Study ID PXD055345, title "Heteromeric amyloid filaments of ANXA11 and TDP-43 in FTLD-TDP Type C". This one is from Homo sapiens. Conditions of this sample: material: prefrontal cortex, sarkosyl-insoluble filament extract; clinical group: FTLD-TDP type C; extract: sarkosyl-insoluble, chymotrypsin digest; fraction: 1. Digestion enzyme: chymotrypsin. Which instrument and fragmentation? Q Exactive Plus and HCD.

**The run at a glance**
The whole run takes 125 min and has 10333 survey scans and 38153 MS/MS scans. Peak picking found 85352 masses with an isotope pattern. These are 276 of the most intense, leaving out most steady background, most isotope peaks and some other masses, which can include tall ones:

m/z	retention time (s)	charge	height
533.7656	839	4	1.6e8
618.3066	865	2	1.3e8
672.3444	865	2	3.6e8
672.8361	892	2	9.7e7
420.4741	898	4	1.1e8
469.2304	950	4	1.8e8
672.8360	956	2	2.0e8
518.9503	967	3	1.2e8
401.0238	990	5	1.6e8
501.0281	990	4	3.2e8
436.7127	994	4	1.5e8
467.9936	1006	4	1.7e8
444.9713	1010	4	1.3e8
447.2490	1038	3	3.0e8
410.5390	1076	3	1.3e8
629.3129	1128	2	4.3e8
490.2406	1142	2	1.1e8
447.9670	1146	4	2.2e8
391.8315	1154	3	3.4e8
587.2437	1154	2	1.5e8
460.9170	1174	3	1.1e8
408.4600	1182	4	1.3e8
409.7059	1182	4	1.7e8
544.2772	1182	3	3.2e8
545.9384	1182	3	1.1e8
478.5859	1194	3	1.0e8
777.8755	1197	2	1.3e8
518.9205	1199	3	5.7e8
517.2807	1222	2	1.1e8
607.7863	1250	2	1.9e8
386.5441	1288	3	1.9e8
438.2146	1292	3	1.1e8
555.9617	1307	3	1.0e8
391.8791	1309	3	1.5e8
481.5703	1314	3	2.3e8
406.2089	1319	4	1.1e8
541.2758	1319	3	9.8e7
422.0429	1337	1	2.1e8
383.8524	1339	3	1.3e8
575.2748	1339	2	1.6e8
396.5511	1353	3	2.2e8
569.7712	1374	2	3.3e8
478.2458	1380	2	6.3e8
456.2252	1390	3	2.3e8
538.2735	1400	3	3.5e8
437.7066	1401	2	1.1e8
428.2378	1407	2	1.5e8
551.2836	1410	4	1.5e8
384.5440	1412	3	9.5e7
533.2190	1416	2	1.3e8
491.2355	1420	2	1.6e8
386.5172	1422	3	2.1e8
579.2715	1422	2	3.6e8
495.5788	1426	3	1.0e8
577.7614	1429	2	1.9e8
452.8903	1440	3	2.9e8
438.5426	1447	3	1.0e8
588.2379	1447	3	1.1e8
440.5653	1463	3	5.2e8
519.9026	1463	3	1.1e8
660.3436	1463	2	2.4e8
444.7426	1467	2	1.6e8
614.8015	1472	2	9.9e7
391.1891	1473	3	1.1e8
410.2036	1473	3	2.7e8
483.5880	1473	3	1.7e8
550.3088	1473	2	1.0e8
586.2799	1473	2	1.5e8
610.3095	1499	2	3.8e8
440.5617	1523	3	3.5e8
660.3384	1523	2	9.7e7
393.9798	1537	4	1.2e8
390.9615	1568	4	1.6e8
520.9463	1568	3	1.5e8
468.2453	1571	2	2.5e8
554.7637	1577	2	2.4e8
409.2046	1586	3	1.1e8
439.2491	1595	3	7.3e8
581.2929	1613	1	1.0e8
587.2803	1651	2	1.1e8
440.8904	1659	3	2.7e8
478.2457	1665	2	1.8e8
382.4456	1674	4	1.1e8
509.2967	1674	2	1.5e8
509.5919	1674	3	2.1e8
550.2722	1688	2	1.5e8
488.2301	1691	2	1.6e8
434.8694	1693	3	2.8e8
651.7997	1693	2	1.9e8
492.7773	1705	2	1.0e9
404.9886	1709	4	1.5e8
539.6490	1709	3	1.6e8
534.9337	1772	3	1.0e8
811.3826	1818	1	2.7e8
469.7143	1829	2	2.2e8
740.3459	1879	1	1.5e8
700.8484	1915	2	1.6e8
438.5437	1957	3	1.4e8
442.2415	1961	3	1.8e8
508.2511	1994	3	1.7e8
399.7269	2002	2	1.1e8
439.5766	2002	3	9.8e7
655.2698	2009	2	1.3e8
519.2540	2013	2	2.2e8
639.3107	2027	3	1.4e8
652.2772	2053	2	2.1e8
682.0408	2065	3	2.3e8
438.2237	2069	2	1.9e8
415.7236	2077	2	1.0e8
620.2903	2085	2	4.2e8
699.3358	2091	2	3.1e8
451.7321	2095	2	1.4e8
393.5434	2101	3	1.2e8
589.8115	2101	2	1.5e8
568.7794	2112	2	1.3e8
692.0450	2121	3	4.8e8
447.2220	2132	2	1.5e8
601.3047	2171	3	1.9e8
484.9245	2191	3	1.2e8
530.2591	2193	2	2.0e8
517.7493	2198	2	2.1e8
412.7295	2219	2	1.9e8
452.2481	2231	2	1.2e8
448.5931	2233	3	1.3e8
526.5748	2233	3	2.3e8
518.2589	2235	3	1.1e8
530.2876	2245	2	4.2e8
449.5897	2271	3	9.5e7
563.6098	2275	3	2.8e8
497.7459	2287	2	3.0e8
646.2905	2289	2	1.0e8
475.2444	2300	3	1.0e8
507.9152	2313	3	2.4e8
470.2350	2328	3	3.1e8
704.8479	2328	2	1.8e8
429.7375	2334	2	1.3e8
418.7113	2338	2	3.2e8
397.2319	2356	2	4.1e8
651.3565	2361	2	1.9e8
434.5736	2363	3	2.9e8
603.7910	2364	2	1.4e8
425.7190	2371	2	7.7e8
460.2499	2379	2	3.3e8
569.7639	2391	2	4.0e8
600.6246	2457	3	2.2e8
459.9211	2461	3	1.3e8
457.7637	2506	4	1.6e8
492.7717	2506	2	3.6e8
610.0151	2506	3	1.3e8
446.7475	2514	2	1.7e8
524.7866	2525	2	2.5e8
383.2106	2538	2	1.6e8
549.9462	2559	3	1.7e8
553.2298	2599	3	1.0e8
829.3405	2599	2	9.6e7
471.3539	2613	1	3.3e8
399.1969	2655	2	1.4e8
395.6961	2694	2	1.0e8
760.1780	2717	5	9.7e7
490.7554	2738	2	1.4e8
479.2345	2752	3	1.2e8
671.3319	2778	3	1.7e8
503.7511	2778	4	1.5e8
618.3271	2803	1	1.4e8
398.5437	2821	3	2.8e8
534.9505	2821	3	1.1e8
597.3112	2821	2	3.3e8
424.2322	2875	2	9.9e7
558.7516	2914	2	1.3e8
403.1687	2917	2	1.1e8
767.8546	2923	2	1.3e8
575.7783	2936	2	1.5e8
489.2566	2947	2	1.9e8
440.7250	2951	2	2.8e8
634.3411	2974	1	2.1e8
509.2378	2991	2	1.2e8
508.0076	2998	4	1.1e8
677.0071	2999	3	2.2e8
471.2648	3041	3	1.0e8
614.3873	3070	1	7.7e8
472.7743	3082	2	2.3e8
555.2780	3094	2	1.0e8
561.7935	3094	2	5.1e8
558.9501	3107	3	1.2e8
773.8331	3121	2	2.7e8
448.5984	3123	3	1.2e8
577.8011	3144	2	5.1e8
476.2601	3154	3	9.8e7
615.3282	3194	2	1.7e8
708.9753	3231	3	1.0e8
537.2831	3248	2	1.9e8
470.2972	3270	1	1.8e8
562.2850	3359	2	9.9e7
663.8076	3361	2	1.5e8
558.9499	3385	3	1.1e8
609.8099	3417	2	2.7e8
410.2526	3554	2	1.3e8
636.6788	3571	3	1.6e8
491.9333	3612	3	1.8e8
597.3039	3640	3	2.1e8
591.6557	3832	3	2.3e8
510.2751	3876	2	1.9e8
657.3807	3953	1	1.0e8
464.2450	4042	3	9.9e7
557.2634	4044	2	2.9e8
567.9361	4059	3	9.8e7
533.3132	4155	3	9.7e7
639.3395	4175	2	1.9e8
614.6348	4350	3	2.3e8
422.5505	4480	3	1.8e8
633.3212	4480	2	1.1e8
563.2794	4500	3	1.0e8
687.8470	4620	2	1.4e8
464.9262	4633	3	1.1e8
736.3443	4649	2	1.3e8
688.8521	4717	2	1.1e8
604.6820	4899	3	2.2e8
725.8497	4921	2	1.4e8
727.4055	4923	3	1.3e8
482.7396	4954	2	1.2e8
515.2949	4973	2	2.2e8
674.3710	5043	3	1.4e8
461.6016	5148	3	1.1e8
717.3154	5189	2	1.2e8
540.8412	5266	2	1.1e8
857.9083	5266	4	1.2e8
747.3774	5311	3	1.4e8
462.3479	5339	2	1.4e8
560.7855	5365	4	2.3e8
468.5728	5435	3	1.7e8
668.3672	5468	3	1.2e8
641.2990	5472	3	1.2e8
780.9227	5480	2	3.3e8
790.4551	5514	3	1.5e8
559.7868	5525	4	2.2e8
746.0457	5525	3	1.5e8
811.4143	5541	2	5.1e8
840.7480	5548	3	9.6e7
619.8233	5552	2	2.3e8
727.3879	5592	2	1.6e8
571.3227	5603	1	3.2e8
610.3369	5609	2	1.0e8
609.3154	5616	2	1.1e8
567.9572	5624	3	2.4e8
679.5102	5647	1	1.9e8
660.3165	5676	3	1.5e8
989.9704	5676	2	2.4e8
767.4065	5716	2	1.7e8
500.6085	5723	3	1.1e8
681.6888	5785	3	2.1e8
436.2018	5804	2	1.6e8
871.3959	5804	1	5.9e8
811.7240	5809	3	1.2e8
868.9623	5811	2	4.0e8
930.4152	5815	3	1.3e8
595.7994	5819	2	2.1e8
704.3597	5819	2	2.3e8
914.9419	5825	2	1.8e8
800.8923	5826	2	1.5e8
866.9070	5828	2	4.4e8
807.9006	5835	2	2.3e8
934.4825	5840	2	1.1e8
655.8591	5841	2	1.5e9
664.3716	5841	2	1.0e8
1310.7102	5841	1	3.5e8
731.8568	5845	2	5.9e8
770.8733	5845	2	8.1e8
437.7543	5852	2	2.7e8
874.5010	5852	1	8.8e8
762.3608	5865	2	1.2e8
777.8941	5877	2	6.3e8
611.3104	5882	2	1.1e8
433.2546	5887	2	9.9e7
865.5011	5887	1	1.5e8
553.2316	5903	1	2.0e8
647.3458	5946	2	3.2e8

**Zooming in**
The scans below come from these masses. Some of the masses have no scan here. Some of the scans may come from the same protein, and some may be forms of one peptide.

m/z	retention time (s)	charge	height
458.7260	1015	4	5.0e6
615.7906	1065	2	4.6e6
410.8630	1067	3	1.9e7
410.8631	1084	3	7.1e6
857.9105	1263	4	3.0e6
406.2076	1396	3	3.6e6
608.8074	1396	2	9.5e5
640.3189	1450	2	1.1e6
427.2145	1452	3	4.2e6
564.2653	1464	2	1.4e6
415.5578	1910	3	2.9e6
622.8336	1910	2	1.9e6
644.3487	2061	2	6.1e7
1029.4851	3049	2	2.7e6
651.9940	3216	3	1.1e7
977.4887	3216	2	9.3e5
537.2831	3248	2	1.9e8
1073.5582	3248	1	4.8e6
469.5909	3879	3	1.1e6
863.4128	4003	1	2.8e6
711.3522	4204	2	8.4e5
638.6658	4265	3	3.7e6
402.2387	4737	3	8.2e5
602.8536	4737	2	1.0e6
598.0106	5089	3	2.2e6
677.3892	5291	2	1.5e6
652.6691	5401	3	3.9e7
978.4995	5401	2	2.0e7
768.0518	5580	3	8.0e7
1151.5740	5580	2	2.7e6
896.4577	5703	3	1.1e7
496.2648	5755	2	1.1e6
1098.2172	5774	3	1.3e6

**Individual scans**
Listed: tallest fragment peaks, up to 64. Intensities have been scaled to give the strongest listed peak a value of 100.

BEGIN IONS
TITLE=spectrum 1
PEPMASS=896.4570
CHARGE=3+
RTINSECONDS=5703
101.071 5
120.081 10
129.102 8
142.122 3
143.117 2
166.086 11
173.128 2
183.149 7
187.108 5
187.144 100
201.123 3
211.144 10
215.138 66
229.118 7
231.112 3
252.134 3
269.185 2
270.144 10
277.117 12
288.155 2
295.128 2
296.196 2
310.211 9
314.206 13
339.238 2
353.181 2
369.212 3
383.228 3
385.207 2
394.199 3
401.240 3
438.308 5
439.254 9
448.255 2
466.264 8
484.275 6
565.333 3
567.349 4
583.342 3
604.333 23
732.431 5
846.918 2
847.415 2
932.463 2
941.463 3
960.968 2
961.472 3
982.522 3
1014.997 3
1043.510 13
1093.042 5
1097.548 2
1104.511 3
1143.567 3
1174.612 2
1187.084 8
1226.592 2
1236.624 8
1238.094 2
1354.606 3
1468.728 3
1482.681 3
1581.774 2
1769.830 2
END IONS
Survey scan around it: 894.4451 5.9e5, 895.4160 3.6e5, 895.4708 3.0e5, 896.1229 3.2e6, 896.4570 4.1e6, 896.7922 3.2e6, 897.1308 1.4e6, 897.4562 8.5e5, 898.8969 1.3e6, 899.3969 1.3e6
Marked peaks: imm Q (101.071) | imm F (120.081) | y1 (166.086) | int TV-CO (173.128) | int PI-CO (183.149) | int VS (187.108) | a2 (187.144) | int TV (201.123) | int PI (211.144) | b2 (215.138) | int VE (229.118) | int VST-H2O (270.144) | y2-H2O (277.117) | int VST (288.155) | y2 (295.128) | b3-H2O (296.196) | int PIV (310.211) | b3 (314.206) | int KPI (339.238) | b4-H2O (383.228) | y3 (394.199) | b4 (401.240) | int KPIV (438.308) | int PIVE (439.254) | b5-H2O (484.275) | b6-H2O (583.342) | y5 (604.333) | y6 (732.431) | y16-H2O++ (932.463) | y16++ (941.463) | y8 (982.522) | y17++ (1014.997) | y18++ (1043.510) | y19++ (1093.042) | y9 (1097.548) | y20++ (1143.567) | y21++ (1187.084) | y10 (1226.592) | y22++ (1236.624) | y12 (1468.728)
Candidates:
1) TIVSTVGFGDQINKEDSYKPIVEF isolated at M+1 (prob. 99%)

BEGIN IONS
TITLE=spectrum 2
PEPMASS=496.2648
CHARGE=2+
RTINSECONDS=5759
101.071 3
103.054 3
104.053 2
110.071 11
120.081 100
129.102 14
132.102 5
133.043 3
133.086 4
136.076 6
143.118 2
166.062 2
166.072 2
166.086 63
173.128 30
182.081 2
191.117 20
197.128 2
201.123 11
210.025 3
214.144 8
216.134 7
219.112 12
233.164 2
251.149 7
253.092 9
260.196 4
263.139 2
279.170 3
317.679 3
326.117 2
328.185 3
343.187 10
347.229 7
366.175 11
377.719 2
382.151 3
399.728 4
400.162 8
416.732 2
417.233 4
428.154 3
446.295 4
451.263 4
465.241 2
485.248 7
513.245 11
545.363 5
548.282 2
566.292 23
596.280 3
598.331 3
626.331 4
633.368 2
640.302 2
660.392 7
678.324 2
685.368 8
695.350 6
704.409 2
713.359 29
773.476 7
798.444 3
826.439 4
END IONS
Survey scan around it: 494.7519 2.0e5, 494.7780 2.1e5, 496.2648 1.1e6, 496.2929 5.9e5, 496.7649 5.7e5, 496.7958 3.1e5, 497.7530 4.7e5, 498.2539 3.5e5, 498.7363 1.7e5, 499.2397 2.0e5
Marked peaks: imm H (110.071) | imm F (120.081) | y1 (166.086) | a2 (173.128) | b2 (201.123) | int IH (251.149) | int HD (253.092) | y2 (279.170) | int IHD (366.175) | int HDF (400.162) | b4 (451.263) | int VIHD (465.241) | int IHDF (513.245) | b5-H2O (548.282) | b5 (566.292) | y5 (678.324) | a6 (685.368) | b6-H2O (695.350) | b6 (713.359) | a7 (798.444) | b7 (826.439)
Candidates:
1) TVIHDFLF (prob. 99%)
Probable co-eluting peptide: AFLDVVSKL, charge 2, m/z 496.29; its peaks: y1 (132.102) | b2 (219.112) | y2 (260.196) | y3 (347.229) | y4 (446.295) | y5 (545.363) | y6 (660.392) | y7 (773.476)

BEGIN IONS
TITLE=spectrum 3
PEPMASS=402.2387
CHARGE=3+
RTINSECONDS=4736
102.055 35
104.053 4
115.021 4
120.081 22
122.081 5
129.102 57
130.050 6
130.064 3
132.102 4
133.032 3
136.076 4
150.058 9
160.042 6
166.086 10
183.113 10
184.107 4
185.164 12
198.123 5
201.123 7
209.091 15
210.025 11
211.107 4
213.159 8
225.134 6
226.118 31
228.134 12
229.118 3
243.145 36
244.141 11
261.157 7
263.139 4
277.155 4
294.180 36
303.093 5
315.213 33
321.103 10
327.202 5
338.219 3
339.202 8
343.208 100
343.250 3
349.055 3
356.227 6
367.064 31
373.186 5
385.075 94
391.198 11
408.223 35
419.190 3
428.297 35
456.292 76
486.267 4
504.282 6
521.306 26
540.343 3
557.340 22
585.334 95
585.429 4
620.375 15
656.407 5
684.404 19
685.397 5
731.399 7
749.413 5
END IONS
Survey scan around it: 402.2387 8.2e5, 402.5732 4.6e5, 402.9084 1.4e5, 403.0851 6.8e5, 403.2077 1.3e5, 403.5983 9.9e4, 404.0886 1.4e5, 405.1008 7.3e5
Marked peaks: imm E (102.055) | imm F (120.081) | y1 (166.086) | int VI-CO (185.164) | int EV-CO (201.123) | int EV-H2O (211.107) | int VI (213.159) | int IN (228.134) | int EV (229.118) | int NK (243.145) | b2 (244.141) | y4++ (261.157) | y2-NH3 (277.155) | y2 (294.180) | a3 (315.213) | int VIN (327.202) | b3 (343.208) | int INK (356.227) | y3-NH3 (391.198) | y3 (408.223) | a4 (428.297) | b4 (456.292) | y4-NH3 (504.282) | y4 (521.306) | a5 (557.340) | b5 (585.334) | y5 (620.375) | a6 (656.407) | b6 (684.404) | y6 (749.413)
Candidates:
1) RSVIEVINKF (prob. 99%)

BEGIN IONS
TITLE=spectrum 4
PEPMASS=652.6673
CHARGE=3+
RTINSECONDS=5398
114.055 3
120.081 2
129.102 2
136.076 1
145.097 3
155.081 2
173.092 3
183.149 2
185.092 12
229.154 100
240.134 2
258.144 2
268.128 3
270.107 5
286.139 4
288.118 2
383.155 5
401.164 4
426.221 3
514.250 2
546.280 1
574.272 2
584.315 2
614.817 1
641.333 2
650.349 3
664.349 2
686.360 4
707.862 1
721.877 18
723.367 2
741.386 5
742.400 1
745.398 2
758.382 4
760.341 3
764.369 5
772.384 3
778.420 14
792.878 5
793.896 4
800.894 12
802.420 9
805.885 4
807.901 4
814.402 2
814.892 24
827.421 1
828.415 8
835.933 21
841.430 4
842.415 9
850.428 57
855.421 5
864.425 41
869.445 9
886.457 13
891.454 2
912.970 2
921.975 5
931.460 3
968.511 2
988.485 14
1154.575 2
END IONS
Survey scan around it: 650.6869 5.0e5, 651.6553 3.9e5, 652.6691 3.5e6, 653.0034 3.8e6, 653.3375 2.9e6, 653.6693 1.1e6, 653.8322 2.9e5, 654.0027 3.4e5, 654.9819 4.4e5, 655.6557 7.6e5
Marked peaks: b1 (114.055) | int AT-CO (145.097) | int AT-H2O (155.081) | int AT (173.092) | b2 (185.092) | y2 (229.154) | a3 (258.144) | b3-H2O (268.128) | int ATD-H2O (270.107) | b3 (286.139) | int ATD (288.118) | b4-H2O (383.155) | b4 (401.164) | b8-H2O++ (426.221) | b5 (514.250) | y12++ (686.360) | y13++ (721.877) | b7 (741.386) | y6 (745.398) | b14++ (764.369) | y14++ (778.420) | y7 (802.420) | b15-H2O++ (805.885) | b15++ (814.892) | y15-NH3++ (827.421) | y15++ (835.933) | b16-H2O++ (855.421) | b16++ (864.425) | b8 (869.445) | y16++ (886.457) | y17++ (921.975) | y8 (931.460) | b9 (968.511) | y9 (988.485) | b11 (1154.575)
Candidates:
1) (+42.01)-AATDIARQVGEGC(+57.02)RTVPL (prob. 99%)

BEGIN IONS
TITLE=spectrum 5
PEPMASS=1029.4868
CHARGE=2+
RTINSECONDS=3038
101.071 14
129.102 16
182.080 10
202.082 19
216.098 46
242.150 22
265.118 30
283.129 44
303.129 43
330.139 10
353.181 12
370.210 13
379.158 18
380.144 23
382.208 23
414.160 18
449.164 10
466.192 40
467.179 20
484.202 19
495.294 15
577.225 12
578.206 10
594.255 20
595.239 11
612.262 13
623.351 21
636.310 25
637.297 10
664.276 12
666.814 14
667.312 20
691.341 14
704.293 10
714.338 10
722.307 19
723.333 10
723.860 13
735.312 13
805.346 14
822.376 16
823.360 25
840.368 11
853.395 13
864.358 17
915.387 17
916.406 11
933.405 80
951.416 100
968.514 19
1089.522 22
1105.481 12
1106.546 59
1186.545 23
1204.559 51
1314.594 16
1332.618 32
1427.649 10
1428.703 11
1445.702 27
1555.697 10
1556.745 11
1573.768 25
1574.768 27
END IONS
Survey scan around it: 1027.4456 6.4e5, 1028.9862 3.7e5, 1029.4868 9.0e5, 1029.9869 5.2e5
Marked peaks: imm Q (101.071) | y1 (182.080) | int SN (202.082) | int QS (216.098) | int QL (242.150) | y2-H2O (265.118) | y2 (283.129) | int SNT (303.129) | int QSN (330.139) | int QLQ (370.210) | y3-H2O (379.158) | y3-NH3 (380.144) | int QPGV (382.208) | b5-H2O (466.192) | y4-NH3 (467.179) | b5 (484.202) | int PGVQL (495.294) | y5-H2O (594.255) | y5-NH3 (595.239) | y5 (612.262) | int PGVQLQ (623.351) | int PATHTQ (636.310) | b13++ (666.814) | b13++ isotope (667.312) | b7-H2O (704.293) | b7 (722.307) | b8-H2O (805.346) | b16-NH3++ (822.376) | b8 (823.360) | y7 (853.395) | b9-H2O (933.405) | b9 (951.416) | y10-NH3 (1089.522) | b11 (1105.481) | y10 (1106.546) | b12-H2O (1186.545) | b12 (1204.559) | b13-H2O (1314.594) | b13 (1332.618) | b14 (1445.702) | b15-NH3 (1556.745) | b15 (1573.768) | b15 isotope (1574.768)
Candidates:
1) EGEPATHTQPGVQLQSNTY isolated at M+1 (prob. 99%)

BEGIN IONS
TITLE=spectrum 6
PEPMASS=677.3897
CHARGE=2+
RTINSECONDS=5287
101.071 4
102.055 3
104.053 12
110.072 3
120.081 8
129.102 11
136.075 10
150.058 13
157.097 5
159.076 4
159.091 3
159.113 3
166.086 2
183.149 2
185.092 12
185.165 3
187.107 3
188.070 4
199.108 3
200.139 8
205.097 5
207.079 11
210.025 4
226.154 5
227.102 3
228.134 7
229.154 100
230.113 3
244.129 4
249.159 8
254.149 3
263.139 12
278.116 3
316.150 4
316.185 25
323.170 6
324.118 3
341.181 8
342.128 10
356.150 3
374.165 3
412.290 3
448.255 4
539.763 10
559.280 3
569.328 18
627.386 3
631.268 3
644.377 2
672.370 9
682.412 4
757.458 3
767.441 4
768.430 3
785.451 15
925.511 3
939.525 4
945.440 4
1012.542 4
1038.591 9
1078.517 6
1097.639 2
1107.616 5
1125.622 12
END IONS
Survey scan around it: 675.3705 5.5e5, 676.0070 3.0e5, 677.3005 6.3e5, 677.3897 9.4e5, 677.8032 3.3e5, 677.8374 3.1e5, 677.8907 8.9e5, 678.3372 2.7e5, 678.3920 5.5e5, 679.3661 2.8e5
Marked peaks: int GV-CO (129.102) | int GV (157.097) | b2 (159.076) | int VS-CO (159.113) | int SP (185.092) | int VS (187.107) | y2 (229.154) | int GVS (244.129) | int PGV (254.149) | y3 (316.185) | int PGVS (341.181) | b4 (374.165) | int KGIL (412.290) | b6 (559.280) | y6 (569.328) | b7 (672.370) | y7 (682.412) | a8 (757.458) | b8-H2O (767.441) | b8-NH3 (768.430) | b8 (785.451) | b10 (939.525) | b11 (1038.591) | b12-H2O (1107.616) | b12 (1125.622)
Candidates:
1) SANTKGILPGVSPL (prob. 99%)

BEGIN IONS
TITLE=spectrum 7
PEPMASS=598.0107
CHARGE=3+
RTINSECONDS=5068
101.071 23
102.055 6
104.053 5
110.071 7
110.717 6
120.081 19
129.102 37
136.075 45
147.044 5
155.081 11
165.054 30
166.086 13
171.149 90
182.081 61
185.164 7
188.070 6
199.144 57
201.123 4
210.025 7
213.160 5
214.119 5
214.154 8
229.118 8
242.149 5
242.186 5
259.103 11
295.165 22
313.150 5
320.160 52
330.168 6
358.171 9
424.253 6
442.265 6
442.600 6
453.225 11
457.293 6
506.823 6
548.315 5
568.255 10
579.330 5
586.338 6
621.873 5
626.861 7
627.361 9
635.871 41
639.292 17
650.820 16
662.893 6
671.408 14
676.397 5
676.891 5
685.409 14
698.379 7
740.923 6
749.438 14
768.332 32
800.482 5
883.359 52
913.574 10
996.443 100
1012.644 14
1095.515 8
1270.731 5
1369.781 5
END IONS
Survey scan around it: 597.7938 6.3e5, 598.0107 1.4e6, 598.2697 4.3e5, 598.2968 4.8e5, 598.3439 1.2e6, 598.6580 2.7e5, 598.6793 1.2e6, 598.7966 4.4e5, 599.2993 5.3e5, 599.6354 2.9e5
Marked peaks: imm Q (101.071) | imm E (102.055) | imm Y (136.075) | y1 (182.081) | b2 (242.186) | int SNG (259.103) | y2 (295.165) | int SEL (330.168) | int VSNG (358.171) | b8++ (457.293) | b9++ (506.823) | b12-H2O++ (626.861) | b12-NH3++ (627.361) | b12++ (635.871) | b13-H2O++ (676.397) | b13-NH3++ (676.891) | b13++ (685.409) | b14-NH3++ (740.923) | b14++ (749.438) | b7 (800.482) | b8 (913.574) | b9 (1012.644) | b12 (1270.731) | b13 (1369.781)
Candidates:
1) KIKITSELVSNGVQIY (prob. 99%)

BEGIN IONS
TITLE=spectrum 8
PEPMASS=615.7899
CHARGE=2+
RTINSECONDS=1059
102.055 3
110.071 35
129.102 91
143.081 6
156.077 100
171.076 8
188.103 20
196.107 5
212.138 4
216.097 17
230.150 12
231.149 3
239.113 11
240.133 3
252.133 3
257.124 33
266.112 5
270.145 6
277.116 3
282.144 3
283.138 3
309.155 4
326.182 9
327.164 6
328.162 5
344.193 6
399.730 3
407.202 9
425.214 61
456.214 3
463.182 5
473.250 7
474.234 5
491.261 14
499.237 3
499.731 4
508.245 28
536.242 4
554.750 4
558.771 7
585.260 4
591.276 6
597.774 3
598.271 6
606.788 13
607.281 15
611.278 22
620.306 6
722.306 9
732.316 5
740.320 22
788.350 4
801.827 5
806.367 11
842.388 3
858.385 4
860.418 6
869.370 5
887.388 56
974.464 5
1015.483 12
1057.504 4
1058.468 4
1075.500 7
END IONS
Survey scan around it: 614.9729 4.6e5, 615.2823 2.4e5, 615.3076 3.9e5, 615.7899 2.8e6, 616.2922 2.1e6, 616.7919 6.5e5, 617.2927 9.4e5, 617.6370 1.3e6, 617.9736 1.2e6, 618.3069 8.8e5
Marked peaks: imm E (102.055) | imm H (110.071) | y1 (156.077) | a2 (188.103) | int TK-H2O (212.138) | b2 (216.097) | int TK (230.150) | y2-H2O (239.113) | int PAT-H2O (252.133) | y2 (257.124) | int PAT (270.145) | int FE (277.116) | b3-H2O (326.182) | b3-NH3 (327.164) | y3 (328.162) | b3 (344.193) | y4-H2O (407.202) | y4 (425.214) | int FEGE (463.182) | b4-H2O (473.250) | b4-NH3 (474.234) | b4 (491.261) | y9-H2O++ (499.237) | y9-NH3++ (499.731) | y9++ (508.245) | y5-H2O (536.242) | y10++ (558.771) | prec-H2O++ (606.788) | prec-NH3++ (607.281) | y6 (611.278) | b5 (620.306) | y7-H2O (722.306) | y7 (740.320) | b7-H2O (788.350) | b7 (806.367) | y8-H2O (869.370) | y8 (887.388) | b9 (974.464) | y9 (1015.483) | b10 (1075.500)
Candidates:
1) NTKFEGEPATH (prob. 99%)

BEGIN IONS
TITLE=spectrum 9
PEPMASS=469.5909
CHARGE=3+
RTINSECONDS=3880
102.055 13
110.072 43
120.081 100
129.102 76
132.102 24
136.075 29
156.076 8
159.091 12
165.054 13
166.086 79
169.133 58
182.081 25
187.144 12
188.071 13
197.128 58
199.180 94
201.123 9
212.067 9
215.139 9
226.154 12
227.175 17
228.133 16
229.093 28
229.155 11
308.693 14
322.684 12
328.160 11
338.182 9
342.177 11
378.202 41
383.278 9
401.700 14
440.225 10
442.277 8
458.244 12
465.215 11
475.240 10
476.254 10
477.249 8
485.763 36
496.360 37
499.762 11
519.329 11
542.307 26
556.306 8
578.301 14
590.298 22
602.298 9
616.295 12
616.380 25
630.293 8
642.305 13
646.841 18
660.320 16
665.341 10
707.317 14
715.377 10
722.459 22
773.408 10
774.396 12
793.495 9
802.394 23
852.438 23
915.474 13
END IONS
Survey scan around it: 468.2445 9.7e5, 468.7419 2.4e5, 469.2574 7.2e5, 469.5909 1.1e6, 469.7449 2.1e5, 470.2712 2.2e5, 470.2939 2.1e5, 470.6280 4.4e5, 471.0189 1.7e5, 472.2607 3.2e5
Marked peaks: imm H (110.072) | imm Y (136.075) | y1 (182.081) | a2 (199.180) | b2 (227.175) | int NNV (328.160) | int HLS (338.182) | int LNN (342.177) | y3 (378.202) | int HLSH (475.240) | y8++ (476.254) | y10++ (590.298) | y5 (602.298) | y11++ (646.841) | y6 (715.377) | y7 (852.438)
Candidates:
1) LLNNVHLSHPVY isolated at M+1 (prob. 99%)

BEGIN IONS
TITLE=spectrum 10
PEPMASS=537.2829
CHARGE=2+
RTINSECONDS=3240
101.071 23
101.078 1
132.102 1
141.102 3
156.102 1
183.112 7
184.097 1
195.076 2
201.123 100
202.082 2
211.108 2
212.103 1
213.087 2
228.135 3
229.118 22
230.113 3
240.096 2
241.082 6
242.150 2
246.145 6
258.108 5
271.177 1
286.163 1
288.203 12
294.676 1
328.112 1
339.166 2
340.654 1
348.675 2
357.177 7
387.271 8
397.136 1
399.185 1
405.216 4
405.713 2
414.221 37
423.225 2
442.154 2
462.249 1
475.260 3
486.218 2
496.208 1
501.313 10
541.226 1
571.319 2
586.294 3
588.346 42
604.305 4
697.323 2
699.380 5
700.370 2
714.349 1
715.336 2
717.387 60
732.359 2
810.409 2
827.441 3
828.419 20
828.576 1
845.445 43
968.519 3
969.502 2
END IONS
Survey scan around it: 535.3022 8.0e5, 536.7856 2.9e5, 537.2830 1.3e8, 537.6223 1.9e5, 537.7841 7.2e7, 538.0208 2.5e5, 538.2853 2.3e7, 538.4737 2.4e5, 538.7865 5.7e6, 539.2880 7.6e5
Marked peaks: imm Q (101.071) | y1 (132.102) | a2 (201.123) | int SN (202.082) | b2-H2O (211.108) | b2 (229.118) | int QE-CO (230.113) | int QE-H2O (240.096) | int LQ (242.150) | int QE (258.108) | y2-NH3 (271.177) | y5-NH3++ (286.163) | y2 (288.203) | y5++ (294.676) | b3-H2O (339.166) | b3 (357.177) | y3 (387.271) | y7-H2O++ (414.221) | y7++ (423.225) | b4 (486.218) | y4 (501.313) | y5-NH3 (571.319) | y5 (588.346) | y6-H2O (699.380) | y6 (717.387) | y7-H2O (827.441) | y7-NH3 (828.419) | y7 (845.445)
Candidates:
1) DLQESNVRL (prob. 99%)

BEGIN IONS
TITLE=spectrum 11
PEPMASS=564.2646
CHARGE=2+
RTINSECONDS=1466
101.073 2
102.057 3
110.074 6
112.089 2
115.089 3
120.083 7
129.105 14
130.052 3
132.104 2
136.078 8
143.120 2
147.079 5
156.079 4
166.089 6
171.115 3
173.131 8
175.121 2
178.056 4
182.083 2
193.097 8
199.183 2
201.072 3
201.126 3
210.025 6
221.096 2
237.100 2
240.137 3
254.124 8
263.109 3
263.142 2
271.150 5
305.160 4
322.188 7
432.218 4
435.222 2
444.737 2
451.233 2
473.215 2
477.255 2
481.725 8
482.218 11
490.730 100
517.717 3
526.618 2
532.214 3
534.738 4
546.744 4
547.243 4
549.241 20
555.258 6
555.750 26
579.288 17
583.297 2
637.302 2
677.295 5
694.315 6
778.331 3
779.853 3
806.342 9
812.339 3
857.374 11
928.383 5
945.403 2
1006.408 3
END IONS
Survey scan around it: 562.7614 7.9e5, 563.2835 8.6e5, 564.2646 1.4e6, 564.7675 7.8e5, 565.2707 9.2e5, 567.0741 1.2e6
Marked peaks: imm F (120.083) | imm Y (136.078) | y1 (166.089) | b2-NH3 (254.124) | b2 (271.150) | y2-NH3 (305.160) | y2 (322.188) | y3 (451.233) | b7-NH3++ (473.215) | b7++ (481.725) | b4-NH3 (532.214) | b4 (549.241) | prec-H2O++ (555.258) | prec-NH3++ (555.750) | y4 (579.288) | b5 (677.295) | y5 (694.315) | b6 (806.342) | y6 (857.374)
Candidates:
1) NRYDQERF (prob. 99%)

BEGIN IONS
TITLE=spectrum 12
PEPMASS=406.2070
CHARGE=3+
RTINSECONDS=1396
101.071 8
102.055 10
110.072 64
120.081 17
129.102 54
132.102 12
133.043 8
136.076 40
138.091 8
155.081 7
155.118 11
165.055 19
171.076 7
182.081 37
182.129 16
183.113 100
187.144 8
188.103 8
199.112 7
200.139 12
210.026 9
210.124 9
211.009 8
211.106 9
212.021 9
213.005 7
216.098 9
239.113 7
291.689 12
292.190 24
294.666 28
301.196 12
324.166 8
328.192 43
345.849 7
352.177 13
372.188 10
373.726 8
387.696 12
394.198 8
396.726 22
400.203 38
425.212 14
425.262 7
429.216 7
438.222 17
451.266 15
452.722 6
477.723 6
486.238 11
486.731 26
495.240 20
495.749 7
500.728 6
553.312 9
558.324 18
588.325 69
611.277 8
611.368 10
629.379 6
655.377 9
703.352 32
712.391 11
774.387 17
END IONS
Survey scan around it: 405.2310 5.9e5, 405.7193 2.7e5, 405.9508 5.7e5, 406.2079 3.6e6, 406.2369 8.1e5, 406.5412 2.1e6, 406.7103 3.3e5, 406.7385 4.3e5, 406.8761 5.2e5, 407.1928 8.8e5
Marked peaks: a1 (101.071) | imm H (110.072) | imm Y (136.076) | y1 (182.081) | int NT-CO (188.103) | a2 (200.139) | b2-H2O (210.124) | b2-NH3 (211.106) | int NT (216.098) | y4++ (294.666) | b3-H2O (324.166) | y5++ (352.177) | y6++ (387.696) | prec-H2O+++ (400.203) | b4-H2O (425.212) | y7-H2O++ (429.216) | y7++ (438.222) | y3 (451.266) | b8-H2O++ (452.722) | y8-H2O++ (486.238) | y8-NH3++ (486.731) | y8++ (495.240) | y4 (588.325) | b6-H2O (611.277) | y5 (703.352) | y6 (774.387)
Candidates:
1) QVNTADHRIY (prob. 99%)

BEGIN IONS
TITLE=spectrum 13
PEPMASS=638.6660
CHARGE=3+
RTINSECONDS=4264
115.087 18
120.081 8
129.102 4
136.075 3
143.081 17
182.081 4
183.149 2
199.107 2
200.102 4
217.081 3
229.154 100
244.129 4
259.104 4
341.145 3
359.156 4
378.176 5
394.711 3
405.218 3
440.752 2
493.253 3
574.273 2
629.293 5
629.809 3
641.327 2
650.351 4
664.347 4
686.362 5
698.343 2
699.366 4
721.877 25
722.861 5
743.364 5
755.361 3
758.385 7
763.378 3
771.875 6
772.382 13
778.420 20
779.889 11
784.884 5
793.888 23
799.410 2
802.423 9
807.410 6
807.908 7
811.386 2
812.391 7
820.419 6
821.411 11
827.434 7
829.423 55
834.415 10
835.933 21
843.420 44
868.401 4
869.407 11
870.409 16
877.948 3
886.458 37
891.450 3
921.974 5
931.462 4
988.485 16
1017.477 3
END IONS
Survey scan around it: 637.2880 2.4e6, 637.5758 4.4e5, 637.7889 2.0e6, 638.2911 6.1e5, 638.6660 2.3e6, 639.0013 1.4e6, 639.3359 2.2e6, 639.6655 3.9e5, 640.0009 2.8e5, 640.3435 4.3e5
Against scan 4, this peptide measures about 42.00 Da lighter. The peaks in common include that scan's y8, y9, y12++, y13++, y14++, y15++, y16++ and y17++. Moved by the same mass, divided by the ion's charge: scan 4's b3 to 244.129, b4 to 359.156, b8 to 827.434, b14++ to 743.364, b15++ to 793.888.
Marked peaks: a2 (115.087) | b2 (143.081) | int TD (217.081) | y2 (229.154) | b3 (244.129) | b4-H2O (341.145) | b4 (359.156) | b8-H2O++ (405.218) | y12++ (686.362) | y13++ (721.877) | b14++ (743.364) | y14++ (778.420) | b15-H2O++ (784.884) | b15++ (793.888) | y7 (802.423) | b8 (827.434) | b16-H2O++ (834.415) | y15++ (835.933) | b16++ (843.420) | y16-NH3++ (877.948) | y16++ (886.458) | y17++ (921.974) | y8 (931.462) | y9 (988.485)
Candidates:
1) AATDIARQVGEGC(+57.02)RTVPL (prob. 99%)
Probable co-eluting peptide: SGGGFGGGGFGGGRF, charge 2, m/z 637.29; its peaks: b4 (259.104) | y5 (493.253) | y9 (811.386) | y10 (868.401)

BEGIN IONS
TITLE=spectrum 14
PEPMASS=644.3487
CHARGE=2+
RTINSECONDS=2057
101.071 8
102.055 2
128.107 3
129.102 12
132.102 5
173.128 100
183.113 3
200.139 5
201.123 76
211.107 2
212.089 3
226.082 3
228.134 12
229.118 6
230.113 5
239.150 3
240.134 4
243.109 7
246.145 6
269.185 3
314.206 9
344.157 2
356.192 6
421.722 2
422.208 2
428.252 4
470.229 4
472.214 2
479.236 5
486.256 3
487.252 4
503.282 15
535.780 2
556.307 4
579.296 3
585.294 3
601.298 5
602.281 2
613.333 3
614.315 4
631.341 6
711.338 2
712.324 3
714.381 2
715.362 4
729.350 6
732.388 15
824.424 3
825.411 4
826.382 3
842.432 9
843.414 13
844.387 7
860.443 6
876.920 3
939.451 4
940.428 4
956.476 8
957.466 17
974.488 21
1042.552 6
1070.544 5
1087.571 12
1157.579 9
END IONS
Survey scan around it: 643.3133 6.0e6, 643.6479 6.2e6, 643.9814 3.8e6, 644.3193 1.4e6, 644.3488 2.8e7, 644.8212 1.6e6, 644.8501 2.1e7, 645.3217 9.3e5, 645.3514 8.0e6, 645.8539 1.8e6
Marked peaks: imm Q (101.071) | imm E (102.055) | y1 (132.102) | a2 (173.128) | b2-H2O (183.113) | b2 (201.123) | y2-H2O (228.134) | y2-NH3 (229.118) | int QT (230.113) | int NQ (243.109) | y2 (246.145) | b3 (314.206) | int NQT (344.157) | int INQ (356.192) | y7-H2O++ (421.722) | b4 (428.252) | int NQTQ (472.214) | y8-NH3++ (479.236) | y4-NH3 (486.256) | int TQKE (487.252) | y4 (503.282) | y9-NH3++ (535.780) | b5 (556.307) | y5-H2O (613.333) | y5-NH3 (614.315) | y5 (631.341) | y6-H2O (714.381) | y6-NH3 (715.362) | y6 (732.388) | y7-H2O (842.432) | y7-NH3 (843.414) | y7 (860.443) | y8-H2O (956.476) | y8-NH3 (957.466) | y8 (974.488) | b9 (1042.552) | y9-NH3 (1070.544) | y9 (1087.571)
Candidates:
1) TVINQTQKENL (prob. 99%)

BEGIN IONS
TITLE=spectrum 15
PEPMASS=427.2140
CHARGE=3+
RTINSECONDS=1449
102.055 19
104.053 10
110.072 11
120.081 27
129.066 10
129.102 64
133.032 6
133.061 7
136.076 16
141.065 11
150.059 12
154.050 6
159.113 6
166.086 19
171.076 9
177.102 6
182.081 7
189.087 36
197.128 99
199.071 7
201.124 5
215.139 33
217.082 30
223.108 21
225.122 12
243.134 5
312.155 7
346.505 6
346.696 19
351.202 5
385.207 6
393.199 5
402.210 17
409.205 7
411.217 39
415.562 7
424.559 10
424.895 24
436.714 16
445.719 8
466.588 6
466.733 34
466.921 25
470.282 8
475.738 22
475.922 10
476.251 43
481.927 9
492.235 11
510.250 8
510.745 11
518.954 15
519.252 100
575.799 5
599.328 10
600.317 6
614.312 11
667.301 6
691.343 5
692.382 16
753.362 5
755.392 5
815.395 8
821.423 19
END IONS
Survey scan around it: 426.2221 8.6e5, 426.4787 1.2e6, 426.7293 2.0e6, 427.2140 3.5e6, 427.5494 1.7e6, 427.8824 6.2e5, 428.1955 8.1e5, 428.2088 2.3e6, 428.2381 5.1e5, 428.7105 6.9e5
Marked peaks: a1 (102.055) | imm F (120.081) | y1 (166.086) | int SE-CO (189.087) | int SE-H2O (199.071) | int LS (201.124) | a2 (215.139) | int SE (217.082) | y2 (223.108) | b2-H2O (225.122) | b2 (243.134) | b3-H2O (312.155) | y9+++ (346.505) | y6++ (346.696) | y3 (351.202) | y7-H2O++ (402.210) | y7++ (411.217) | y8-H2O++ (466.733) | int GRQK (470.282) | y8++ (475.738) | y9-H2O++ (510.250) | y9-NH3++ (510.745) | y9++ (519.252) | y10++ (575.799) | y6 (692.382) | y7 (821.423)
Candidates:
1) ELSEEGRQKGF (prob. 99%)

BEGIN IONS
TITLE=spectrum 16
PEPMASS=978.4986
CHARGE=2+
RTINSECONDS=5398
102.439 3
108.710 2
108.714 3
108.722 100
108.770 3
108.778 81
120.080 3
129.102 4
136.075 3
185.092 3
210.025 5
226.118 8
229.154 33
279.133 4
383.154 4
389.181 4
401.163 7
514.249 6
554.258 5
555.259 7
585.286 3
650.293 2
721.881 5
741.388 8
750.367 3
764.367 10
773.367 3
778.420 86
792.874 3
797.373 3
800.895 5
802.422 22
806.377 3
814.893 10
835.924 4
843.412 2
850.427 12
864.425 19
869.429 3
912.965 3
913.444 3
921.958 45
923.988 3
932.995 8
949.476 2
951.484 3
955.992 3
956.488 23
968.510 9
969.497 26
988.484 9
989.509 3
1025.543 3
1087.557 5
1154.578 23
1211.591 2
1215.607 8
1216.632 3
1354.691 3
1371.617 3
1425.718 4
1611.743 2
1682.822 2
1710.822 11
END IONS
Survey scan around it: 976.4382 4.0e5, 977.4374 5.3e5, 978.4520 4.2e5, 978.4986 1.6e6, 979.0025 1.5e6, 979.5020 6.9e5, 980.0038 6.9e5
Same neutral mass as scan 4, in a different charge state and at about the same time. Recurring here: that scan's b15++, b16++, y2, y7, y9, y13++, y14++ and y15++.
Marked peaks: b2 (185.092) | y2 (229.154) | b4-H2O (383.154) | b4 (401.163) | b5 (514.249) | b6 (585.286) | y13++ (721.881) | b7 (741.388) | b14++ (764.367) | y14++ (778.420) | y7 (802.422) | b15-NH3++ (806.377) | b15++ (814.893) | y15++ (835.924) | b16++ (864.425) | y8-H2O (913.444) | b9-NH3 (951.484) | b9 (968.510) | prec-H2O++ (969.497) | y9 (988.484) | b10 (1025.543) | y10 (1087.557) | b11 (1154.578) | b12 (1211.591) | y11 (1215.607) | y12-NH3 (1354.691) | b13 (1371.617) | y13-NH3 (1425.718) | b15-NH3 (1611.743) | b16-NH3 (1710.822)
Candidates:
1) (+42.01)-AATDIARQVGEGC(+57.02)RTVPL (prob. 99%)

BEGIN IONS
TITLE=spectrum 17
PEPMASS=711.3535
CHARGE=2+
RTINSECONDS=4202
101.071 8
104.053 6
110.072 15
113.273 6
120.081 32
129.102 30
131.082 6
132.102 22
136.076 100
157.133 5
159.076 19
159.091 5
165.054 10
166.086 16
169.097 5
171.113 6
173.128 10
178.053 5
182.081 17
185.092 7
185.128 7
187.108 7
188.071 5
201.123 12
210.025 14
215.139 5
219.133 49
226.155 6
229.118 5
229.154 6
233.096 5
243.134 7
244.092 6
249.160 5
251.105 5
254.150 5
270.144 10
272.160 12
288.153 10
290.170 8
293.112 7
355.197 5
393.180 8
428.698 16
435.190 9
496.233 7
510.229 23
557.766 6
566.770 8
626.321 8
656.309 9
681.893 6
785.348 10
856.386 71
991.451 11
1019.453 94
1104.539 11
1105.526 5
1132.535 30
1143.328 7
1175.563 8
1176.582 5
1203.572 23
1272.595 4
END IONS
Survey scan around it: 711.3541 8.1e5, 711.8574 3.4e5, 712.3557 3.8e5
Marked peaks: imm Q (101.071) | int AS-CO (131.082) | y1 (132.102) | imm Y (136.076) | int LA-CO (157.133) | int AS (159.076) | int LA (185.128) | y2-H2O (201.123) | y2 (219.133) | int QD (244.092) | y3-H2O (272.160) | y3 (290.170) | b6++ (393.180) | b7++ (428.698) | b8++ (510.229) | b9-H2O++ (557.766) | b9++ (566.770) | b5 (656.309) | b6 (785.348) | b7 (856.386) | a8 (991.451) | b8 (1019.453) | a9 (1104.539) | b9 (1132.535) | b10 (1203.572) | b11-H2O (1272.595)
Candidates:
1) RQQQDEAYLASL (prob. 99%)

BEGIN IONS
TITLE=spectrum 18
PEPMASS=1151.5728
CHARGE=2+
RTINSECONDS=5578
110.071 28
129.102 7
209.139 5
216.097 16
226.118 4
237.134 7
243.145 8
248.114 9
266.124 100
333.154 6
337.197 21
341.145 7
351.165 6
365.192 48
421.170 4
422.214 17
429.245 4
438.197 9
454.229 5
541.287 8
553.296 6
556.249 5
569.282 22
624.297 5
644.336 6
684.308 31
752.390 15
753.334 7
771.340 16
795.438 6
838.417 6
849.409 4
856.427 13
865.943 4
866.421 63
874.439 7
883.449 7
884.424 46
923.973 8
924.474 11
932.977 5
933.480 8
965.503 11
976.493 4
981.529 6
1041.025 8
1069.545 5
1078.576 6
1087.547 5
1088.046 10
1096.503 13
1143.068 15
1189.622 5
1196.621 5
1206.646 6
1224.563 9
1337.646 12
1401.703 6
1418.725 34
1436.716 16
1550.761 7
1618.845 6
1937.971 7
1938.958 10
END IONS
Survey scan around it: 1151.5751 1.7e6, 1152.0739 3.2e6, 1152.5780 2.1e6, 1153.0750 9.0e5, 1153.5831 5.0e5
Marked peaks: imm H (110.071) | int HV-CO (209.139) | int SQ (216.097) | int HV (237.134) | int NK (243.145) | b3-H2O (248.114) | b3 (266.124) | y3-H2O (333.154) | a4 (337.197) | int PDQ (341.145) | y3 (351.165) | b4 (365.192) | y4-NH3 (421.170) | b5 (422.214) | int VNKS (429.245) | y4 (438.197) | int LPDQ (454.229) | a6 (541.287) | int PDQLV (553.296) | b6 (569.282) | y6 (624.297) | b7 (684.308) | y7 (752.390) | b8-H2O (753.334) | b8 (771.340) | y8-NH3 (849.409) | a9 (856.427) | b17-H2O++ (874.439) | b17++ (883.449) | b9 (884.424) | b18-H2O++ (923.973) | b18-NH3++ (924.474) | b18++ (932.977) | b18++ isotope (933.480) | y9 (965.503) | b19++ (976.493) | y20++ (1087.547) | y20++ isotope (1088.046) | b11 (1096.503) | prec-NH3++ (1143.068) | y11-NH3 (1189.622) | y11 (1206.646) | b12 (1224.563) | b13 (1337.646) | y13-NH3 (1401.703) | y13 (1418.725) | b14 (1436.716) | b15 (1550.761) | y15 (1618.845) | y18 (1937.971)
Candidates:
1) AGHVGFDSLPDQLVNKSVSQGF (prob. 99%)

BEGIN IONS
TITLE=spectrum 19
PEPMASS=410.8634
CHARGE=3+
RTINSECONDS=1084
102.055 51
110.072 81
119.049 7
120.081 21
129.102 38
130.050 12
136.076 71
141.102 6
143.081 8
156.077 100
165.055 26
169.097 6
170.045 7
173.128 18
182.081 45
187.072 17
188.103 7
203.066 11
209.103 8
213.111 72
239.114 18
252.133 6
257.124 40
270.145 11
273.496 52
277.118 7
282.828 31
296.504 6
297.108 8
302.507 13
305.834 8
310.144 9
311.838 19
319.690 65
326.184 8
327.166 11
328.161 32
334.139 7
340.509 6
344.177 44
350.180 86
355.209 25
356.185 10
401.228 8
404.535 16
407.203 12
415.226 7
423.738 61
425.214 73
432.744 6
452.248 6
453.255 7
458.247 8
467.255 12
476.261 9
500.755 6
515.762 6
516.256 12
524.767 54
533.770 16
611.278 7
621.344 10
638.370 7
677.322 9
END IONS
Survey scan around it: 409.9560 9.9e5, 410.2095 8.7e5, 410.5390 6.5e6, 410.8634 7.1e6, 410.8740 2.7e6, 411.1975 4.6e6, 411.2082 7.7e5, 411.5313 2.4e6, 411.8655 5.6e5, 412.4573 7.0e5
The same neutral mass as scan 8, at another charge and at about the same time. Shared peaks include that scan's y1, y2, y3, y4 and y6.
Marked peaks: imm E (102.055) | imm H (110.072) | imm F (120.081) | y1 (156.077) | a2 (188.103) | y4++ (213.111) | y2-H2O (239.114) | int PAT-H2O (252.133) | y2 (257.124) | int PAT (270.145) | b3-H2O (326.184) | b3-NH3 (327.166) | y3 (328.161) | int FEG (334.139) | y4-H2O (407.203) | y4 (425.214) | y6 (611.278) | b6 (677.322)
Candidates:
1) NTKFEGEPATH (prob. 99%)

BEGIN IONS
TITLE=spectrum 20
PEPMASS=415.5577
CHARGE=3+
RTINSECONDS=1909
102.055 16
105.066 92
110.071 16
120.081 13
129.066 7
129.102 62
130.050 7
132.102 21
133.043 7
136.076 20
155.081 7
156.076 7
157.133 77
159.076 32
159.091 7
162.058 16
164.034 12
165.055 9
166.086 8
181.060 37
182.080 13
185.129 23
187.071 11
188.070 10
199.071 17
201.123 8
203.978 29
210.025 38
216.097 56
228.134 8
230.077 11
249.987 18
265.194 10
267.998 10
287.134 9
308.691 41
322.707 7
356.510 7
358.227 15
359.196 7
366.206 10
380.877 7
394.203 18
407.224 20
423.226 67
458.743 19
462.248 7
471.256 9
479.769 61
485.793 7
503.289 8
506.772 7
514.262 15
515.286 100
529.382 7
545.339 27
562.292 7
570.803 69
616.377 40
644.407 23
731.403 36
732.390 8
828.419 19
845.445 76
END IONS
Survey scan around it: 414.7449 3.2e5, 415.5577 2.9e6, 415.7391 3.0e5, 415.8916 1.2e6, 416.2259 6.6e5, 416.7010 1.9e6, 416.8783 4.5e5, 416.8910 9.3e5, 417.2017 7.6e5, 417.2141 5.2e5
Marked peaks: imm E (102.055) | y1 (132.102) | int AL-CO (157.133) | int DA-CO (159.076) | int AL (185.129) | int DA (187.071) | b2-NH3 (199.071) | b2 (216.097) | int LN (228.134) | int ND (230.077) | b3 (287.134) | y5++ (308.691) | y6++ (366.206) | y7++ (423.226) | y8-NH3++ (471.256) | y8++ (479.769) | y9-NH3++ (506.772) | b5 (514.262) | y9++ (515.286) | y4 (545.339) | y10-NH3++ (570.803) | y5 (616.377) | y6 (731.403) | b8 (828.419) | y7 (845.445)
Candidates:
1) SQALNDAKREL (prob. 99%)

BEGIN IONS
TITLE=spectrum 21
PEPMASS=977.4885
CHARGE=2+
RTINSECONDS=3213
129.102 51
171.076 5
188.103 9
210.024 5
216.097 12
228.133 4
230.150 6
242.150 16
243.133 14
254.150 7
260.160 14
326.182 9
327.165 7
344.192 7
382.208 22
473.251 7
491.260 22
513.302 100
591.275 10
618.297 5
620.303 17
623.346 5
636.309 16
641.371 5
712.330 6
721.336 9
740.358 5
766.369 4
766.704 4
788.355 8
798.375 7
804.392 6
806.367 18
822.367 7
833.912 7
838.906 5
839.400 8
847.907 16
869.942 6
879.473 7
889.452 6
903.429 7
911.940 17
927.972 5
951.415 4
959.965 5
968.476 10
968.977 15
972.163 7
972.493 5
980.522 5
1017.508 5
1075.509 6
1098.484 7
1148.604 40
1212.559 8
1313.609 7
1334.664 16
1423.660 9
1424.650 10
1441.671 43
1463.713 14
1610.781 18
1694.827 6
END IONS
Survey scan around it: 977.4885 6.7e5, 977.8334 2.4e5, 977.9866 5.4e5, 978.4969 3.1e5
Compared with scan 19, this peptide measures about 723.39 Da heavier. Shifted by that mass: scan 19's y1 to 879.473 (y8 here), y2 to 980.522 (y9 here), y4 to 1148.604 (y11 here), y6 to 1334.664 (y13 here).
Marked peaks: a2 (188.103) | b2 (216.097) | int VQ (228.133) | int TK (230.150) | y2-H2O (242.150) | y2-NH3 (243.133) | int PGV (254.150) | y2 (260.160) | b3-H2O (326.182) | b3-NH3 (327.165) | b3 (344.192) | int QPGV (382.208) | b4-H2O (473.251) | b4 (491.260) | y5 (513.302) | b5 (620.303) | int PATHTQ (636.309) | b13-H2O++ (712.330) | b13++ (721.336) | b7-H2O (788.355) | b15++ (798.375) | b7 (806.367) | b16-H2O++ (838.906) | b16-NH3++ (839.400) | b16++ (847.907) | y16++ (869.942) | y8 (879.473) | b8 (903.429) | b17++ (911.940) | prec-H2O++ (968.476) | prec-NH3++ (968.977) | y9 (980.522) | b10 (1075.509) | y11 (1148.604) | b11 (1212.559) | b12 (1313.609) | y13 (1334.664) | b13-H2O (1423.660) | b13-NH3 (1424.650) | b13 (1441.671) | y14 (1463.713) | y15 (1610.781) | b16 (1694.827)
Candidates:
1) NTKFEGEPATHTQPGVQL (prob. 99%)

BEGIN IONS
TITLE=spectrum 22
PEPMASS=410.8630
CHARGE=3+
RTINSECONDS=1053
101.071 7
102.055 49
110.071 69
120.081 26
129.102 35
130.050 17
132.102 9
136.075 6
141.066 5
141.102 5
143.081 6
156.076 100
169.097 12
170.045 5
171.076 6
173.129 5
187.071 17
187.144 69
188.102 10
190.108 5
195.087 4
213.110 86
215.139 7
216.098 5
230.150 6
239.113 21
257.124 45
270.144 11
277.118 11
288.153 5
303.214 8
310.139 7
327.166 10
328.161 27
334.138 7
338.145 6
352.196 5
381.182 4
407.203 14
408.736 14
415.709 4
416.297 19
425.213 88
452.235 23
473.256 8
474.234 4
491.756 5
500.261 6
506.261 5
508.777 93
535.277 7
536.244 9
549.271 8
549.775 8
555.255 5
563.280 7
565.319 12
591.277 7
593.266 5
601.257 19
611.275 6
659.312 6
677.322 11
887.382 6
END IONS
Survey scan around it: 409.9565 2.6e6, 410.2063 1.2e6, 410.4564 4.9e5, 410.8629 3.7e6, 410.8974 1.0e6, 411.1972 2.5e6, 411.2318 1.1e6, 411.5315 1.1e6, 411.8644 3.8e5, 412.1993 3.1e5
Same precursor as scan 19. The peaks in common include that scan's b6, y1, y2, y3, y4, y4++ and y6.
Marked peaks: imm E (102.055) | imm H (110.071) | imm F (120.081) | int PA-CO (141.102) | y1 (156.076) | int PA (169.097) | int EG (187.071) | a2 (188.102) | y4++ (213.110) | b2 (216.098) | int TK (230.150) | y2-H2O (239.113) | y2 (257.124) | int PAT (270.144) | int FE (277.118) | b3-NH3 (327.166) | y3 (328.161) | int FEG (334.138) | y4-H2O (407.203) | y4 (425.213) | b4-NH3 (474.234) | int TKFE (506.261) | y5-H2O (536.244) | y6-H2O (593.266) | y6 (611.275) | b6-H2O (659.312) | b6 (677.322) | y8 (887.382)
Candidates:
1) NTKFEGEPATH (prob. 99%)

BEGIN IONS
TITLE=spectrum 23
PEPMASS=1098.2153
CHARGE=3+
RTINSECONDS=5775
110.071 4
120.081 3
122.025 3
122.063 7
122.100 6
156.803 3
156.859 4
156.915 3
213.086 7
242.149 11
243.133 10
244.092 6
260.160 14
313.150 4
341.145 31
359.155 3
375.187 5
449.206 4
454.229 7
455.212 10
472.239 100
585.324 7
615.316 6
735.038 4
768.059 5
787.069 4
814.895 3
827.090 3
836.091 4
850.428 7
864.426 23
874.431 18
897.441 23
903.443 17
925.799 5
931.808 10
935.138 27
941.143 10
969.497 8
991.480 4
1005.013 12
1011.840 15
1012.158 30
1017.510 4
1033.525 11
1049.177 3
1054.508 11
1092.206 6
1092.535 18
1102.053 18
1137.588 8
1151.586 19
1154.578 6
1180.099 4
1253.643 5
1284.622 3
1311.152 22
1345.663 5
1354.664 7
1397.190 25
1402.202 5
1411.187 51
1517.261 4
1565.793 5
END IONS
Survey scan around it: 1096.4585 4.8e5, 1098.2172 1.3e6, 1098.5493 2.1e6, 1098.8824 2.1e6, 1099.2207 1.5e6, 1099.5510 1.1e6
Relative to scan 16, the neutral mass is about 1336.64 Da heavier. Shared peaks include that scan's b11, b15++ and b16++. Moved by the same mass: that scan's y2 to 1565.793 (y15 here).
Marked peaks: imm H (110.071) | imm F (120.081) | int PD (213.086) | y2-H2O (242.149) | y2-NH3 (243.133) | int DQ (244.092) | y2 (260.160) | int PDQ (341.145) | y3 (375.187) | y4-H2O (454.229) | y4-NH3 (455.212) | y4 (472.239) | y5 (585.324) | b15++ (814.895) | b16++ (864.426) | b18++ (969.497) | y9 (991.480) | b19++ (1005.013) | b20++ (1033.525) | prec-H2O+++ (1092.206) | prec-NH3+++ (1092.535) | b21++ (1102.053) | b22++ (1151.586) | b11 (1154.578) | b23++ (1180.099) | b24++ (1253.643) | y12 (1284.622) | b25++ (1311.152) | b26-H2O++ (1345.663) | b26++ (1354.664) | b27-H2O++ (1402.202) | y15 (1565.793)
Candidates:
1) (+42.01)-AATDIARQVGEGC(+57.02)RTVPLAGHVGFDSLPDQL (prob. 99%)

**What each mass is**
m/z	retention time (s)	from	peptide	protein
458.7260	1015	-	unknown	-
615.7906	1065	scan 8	NTKFEGEPATH	SEPTIN6
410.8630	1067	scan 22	NTKFEGEPATH	SEPTIN6
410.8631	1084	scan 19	NTKFEGEPATH	SEPTIN6
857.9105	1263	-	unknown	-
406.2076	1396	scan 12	QVNTADHRIY	FAF2
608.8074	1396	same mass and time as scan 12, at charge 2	QVNTADHRIY	FAF2
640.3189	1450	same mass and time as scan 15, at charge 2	ELSEEGRQKGF	PLCL1
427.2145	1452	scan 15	ELSEEGRQKGF	PLCL1
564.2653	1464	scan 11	NRYDQERF	CDC73
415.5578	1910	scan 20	SQALNDAKREL	FAF2
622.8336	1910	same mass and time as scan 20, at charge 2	SQALNDAKREL	FAF2
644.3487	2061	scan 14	TVINQTQKENL	RPL35
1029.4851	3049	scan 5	EGEPATHTQPGVQLQSNTY isolated at M+1	SEPTIN6
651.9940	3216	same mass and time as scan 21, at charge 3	NTKFEGEPATHTQPGVQL	SEPTIN6
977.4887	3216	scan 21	NTKFEGEPATHTQPGVQL	SEPTIN6
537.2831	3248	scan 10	DLQESNVRL	SEPTIN6
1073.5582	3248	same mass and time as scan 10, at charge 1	DLQESNVRL	SEPTIN6
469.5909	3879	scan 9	LLNNVHLSHPVY isolated at M+1	CDC73
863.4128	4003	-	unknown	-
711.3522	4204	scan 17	RQQQDEAYLASL	FAF2
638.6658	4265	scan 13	AATDIARQVGEGC(+57.02)RTVPL	SEPTIN6
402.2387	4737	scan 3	RSVIEVINKF	PLCL1
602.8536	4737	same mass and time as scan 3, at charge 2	RSVIEVINKF	PLCL1
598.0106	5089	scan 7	KIKITSELVSNGVQIY	SEPTIN6
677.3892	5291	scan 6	SANTKGILPGVSPL	PLCL1
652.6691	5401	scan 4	(+42.01)-AATDIARQVGEGC(+57.02)RTVPL	SEPTIN6
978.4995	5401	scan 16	(+42.01)-AATDIARQVGEGC(+57.02)RTVPL	SEPTIN6
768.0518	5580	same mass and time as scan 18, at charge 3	AGHVGFDSLPDQLVNKSVSQGF	SEPTIN6
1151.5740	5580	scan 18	AGHVGFDSLPDQLVNKSVSQGF	SEPTIN6
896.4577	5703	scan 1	TIVSTVGFGDQINKEDSYKPIVEF isolated at M+1	SEPTIN6
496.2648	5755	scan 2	TVIHDFLF	FAF2
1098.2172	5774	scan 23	(+42.01)-AATDIARQVGEGC(+57.02)RTVPLAGHVGFDSLPDQL	SEPTIN6

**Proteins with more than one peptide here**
- Scans 1, 4, 5, 7, 8, 10, 13, 16, 18, 19, 21, 22 and 23: 9 peptides of Septin-6 (SEPTIN6, Q14141). These scans cover residues 2-41, 64-95, 98-121 and 198-213 of its 434 residues.
- Scans 2, 12, 17 and 20: 4 peptides of FAS-associated factor 2 (FAF2, Q96CS3). These scans cover residues 70-79, 160-170, 290-301 and 385-392 of its 445 residues.
- Scans 3, 6 and 15: 3 peptides of Inactive phospholipase C-like protein 1 (PLCL1, Q15111). These scans cover residues 361-371, 469-478 and 708-721 of its 1095 residues.
- Scans 9 and 11: 2 peptides of Parafibromin (CDC73, Q6P1J9). These scans cover residues 63-74 and 291-298 of its 531 residues.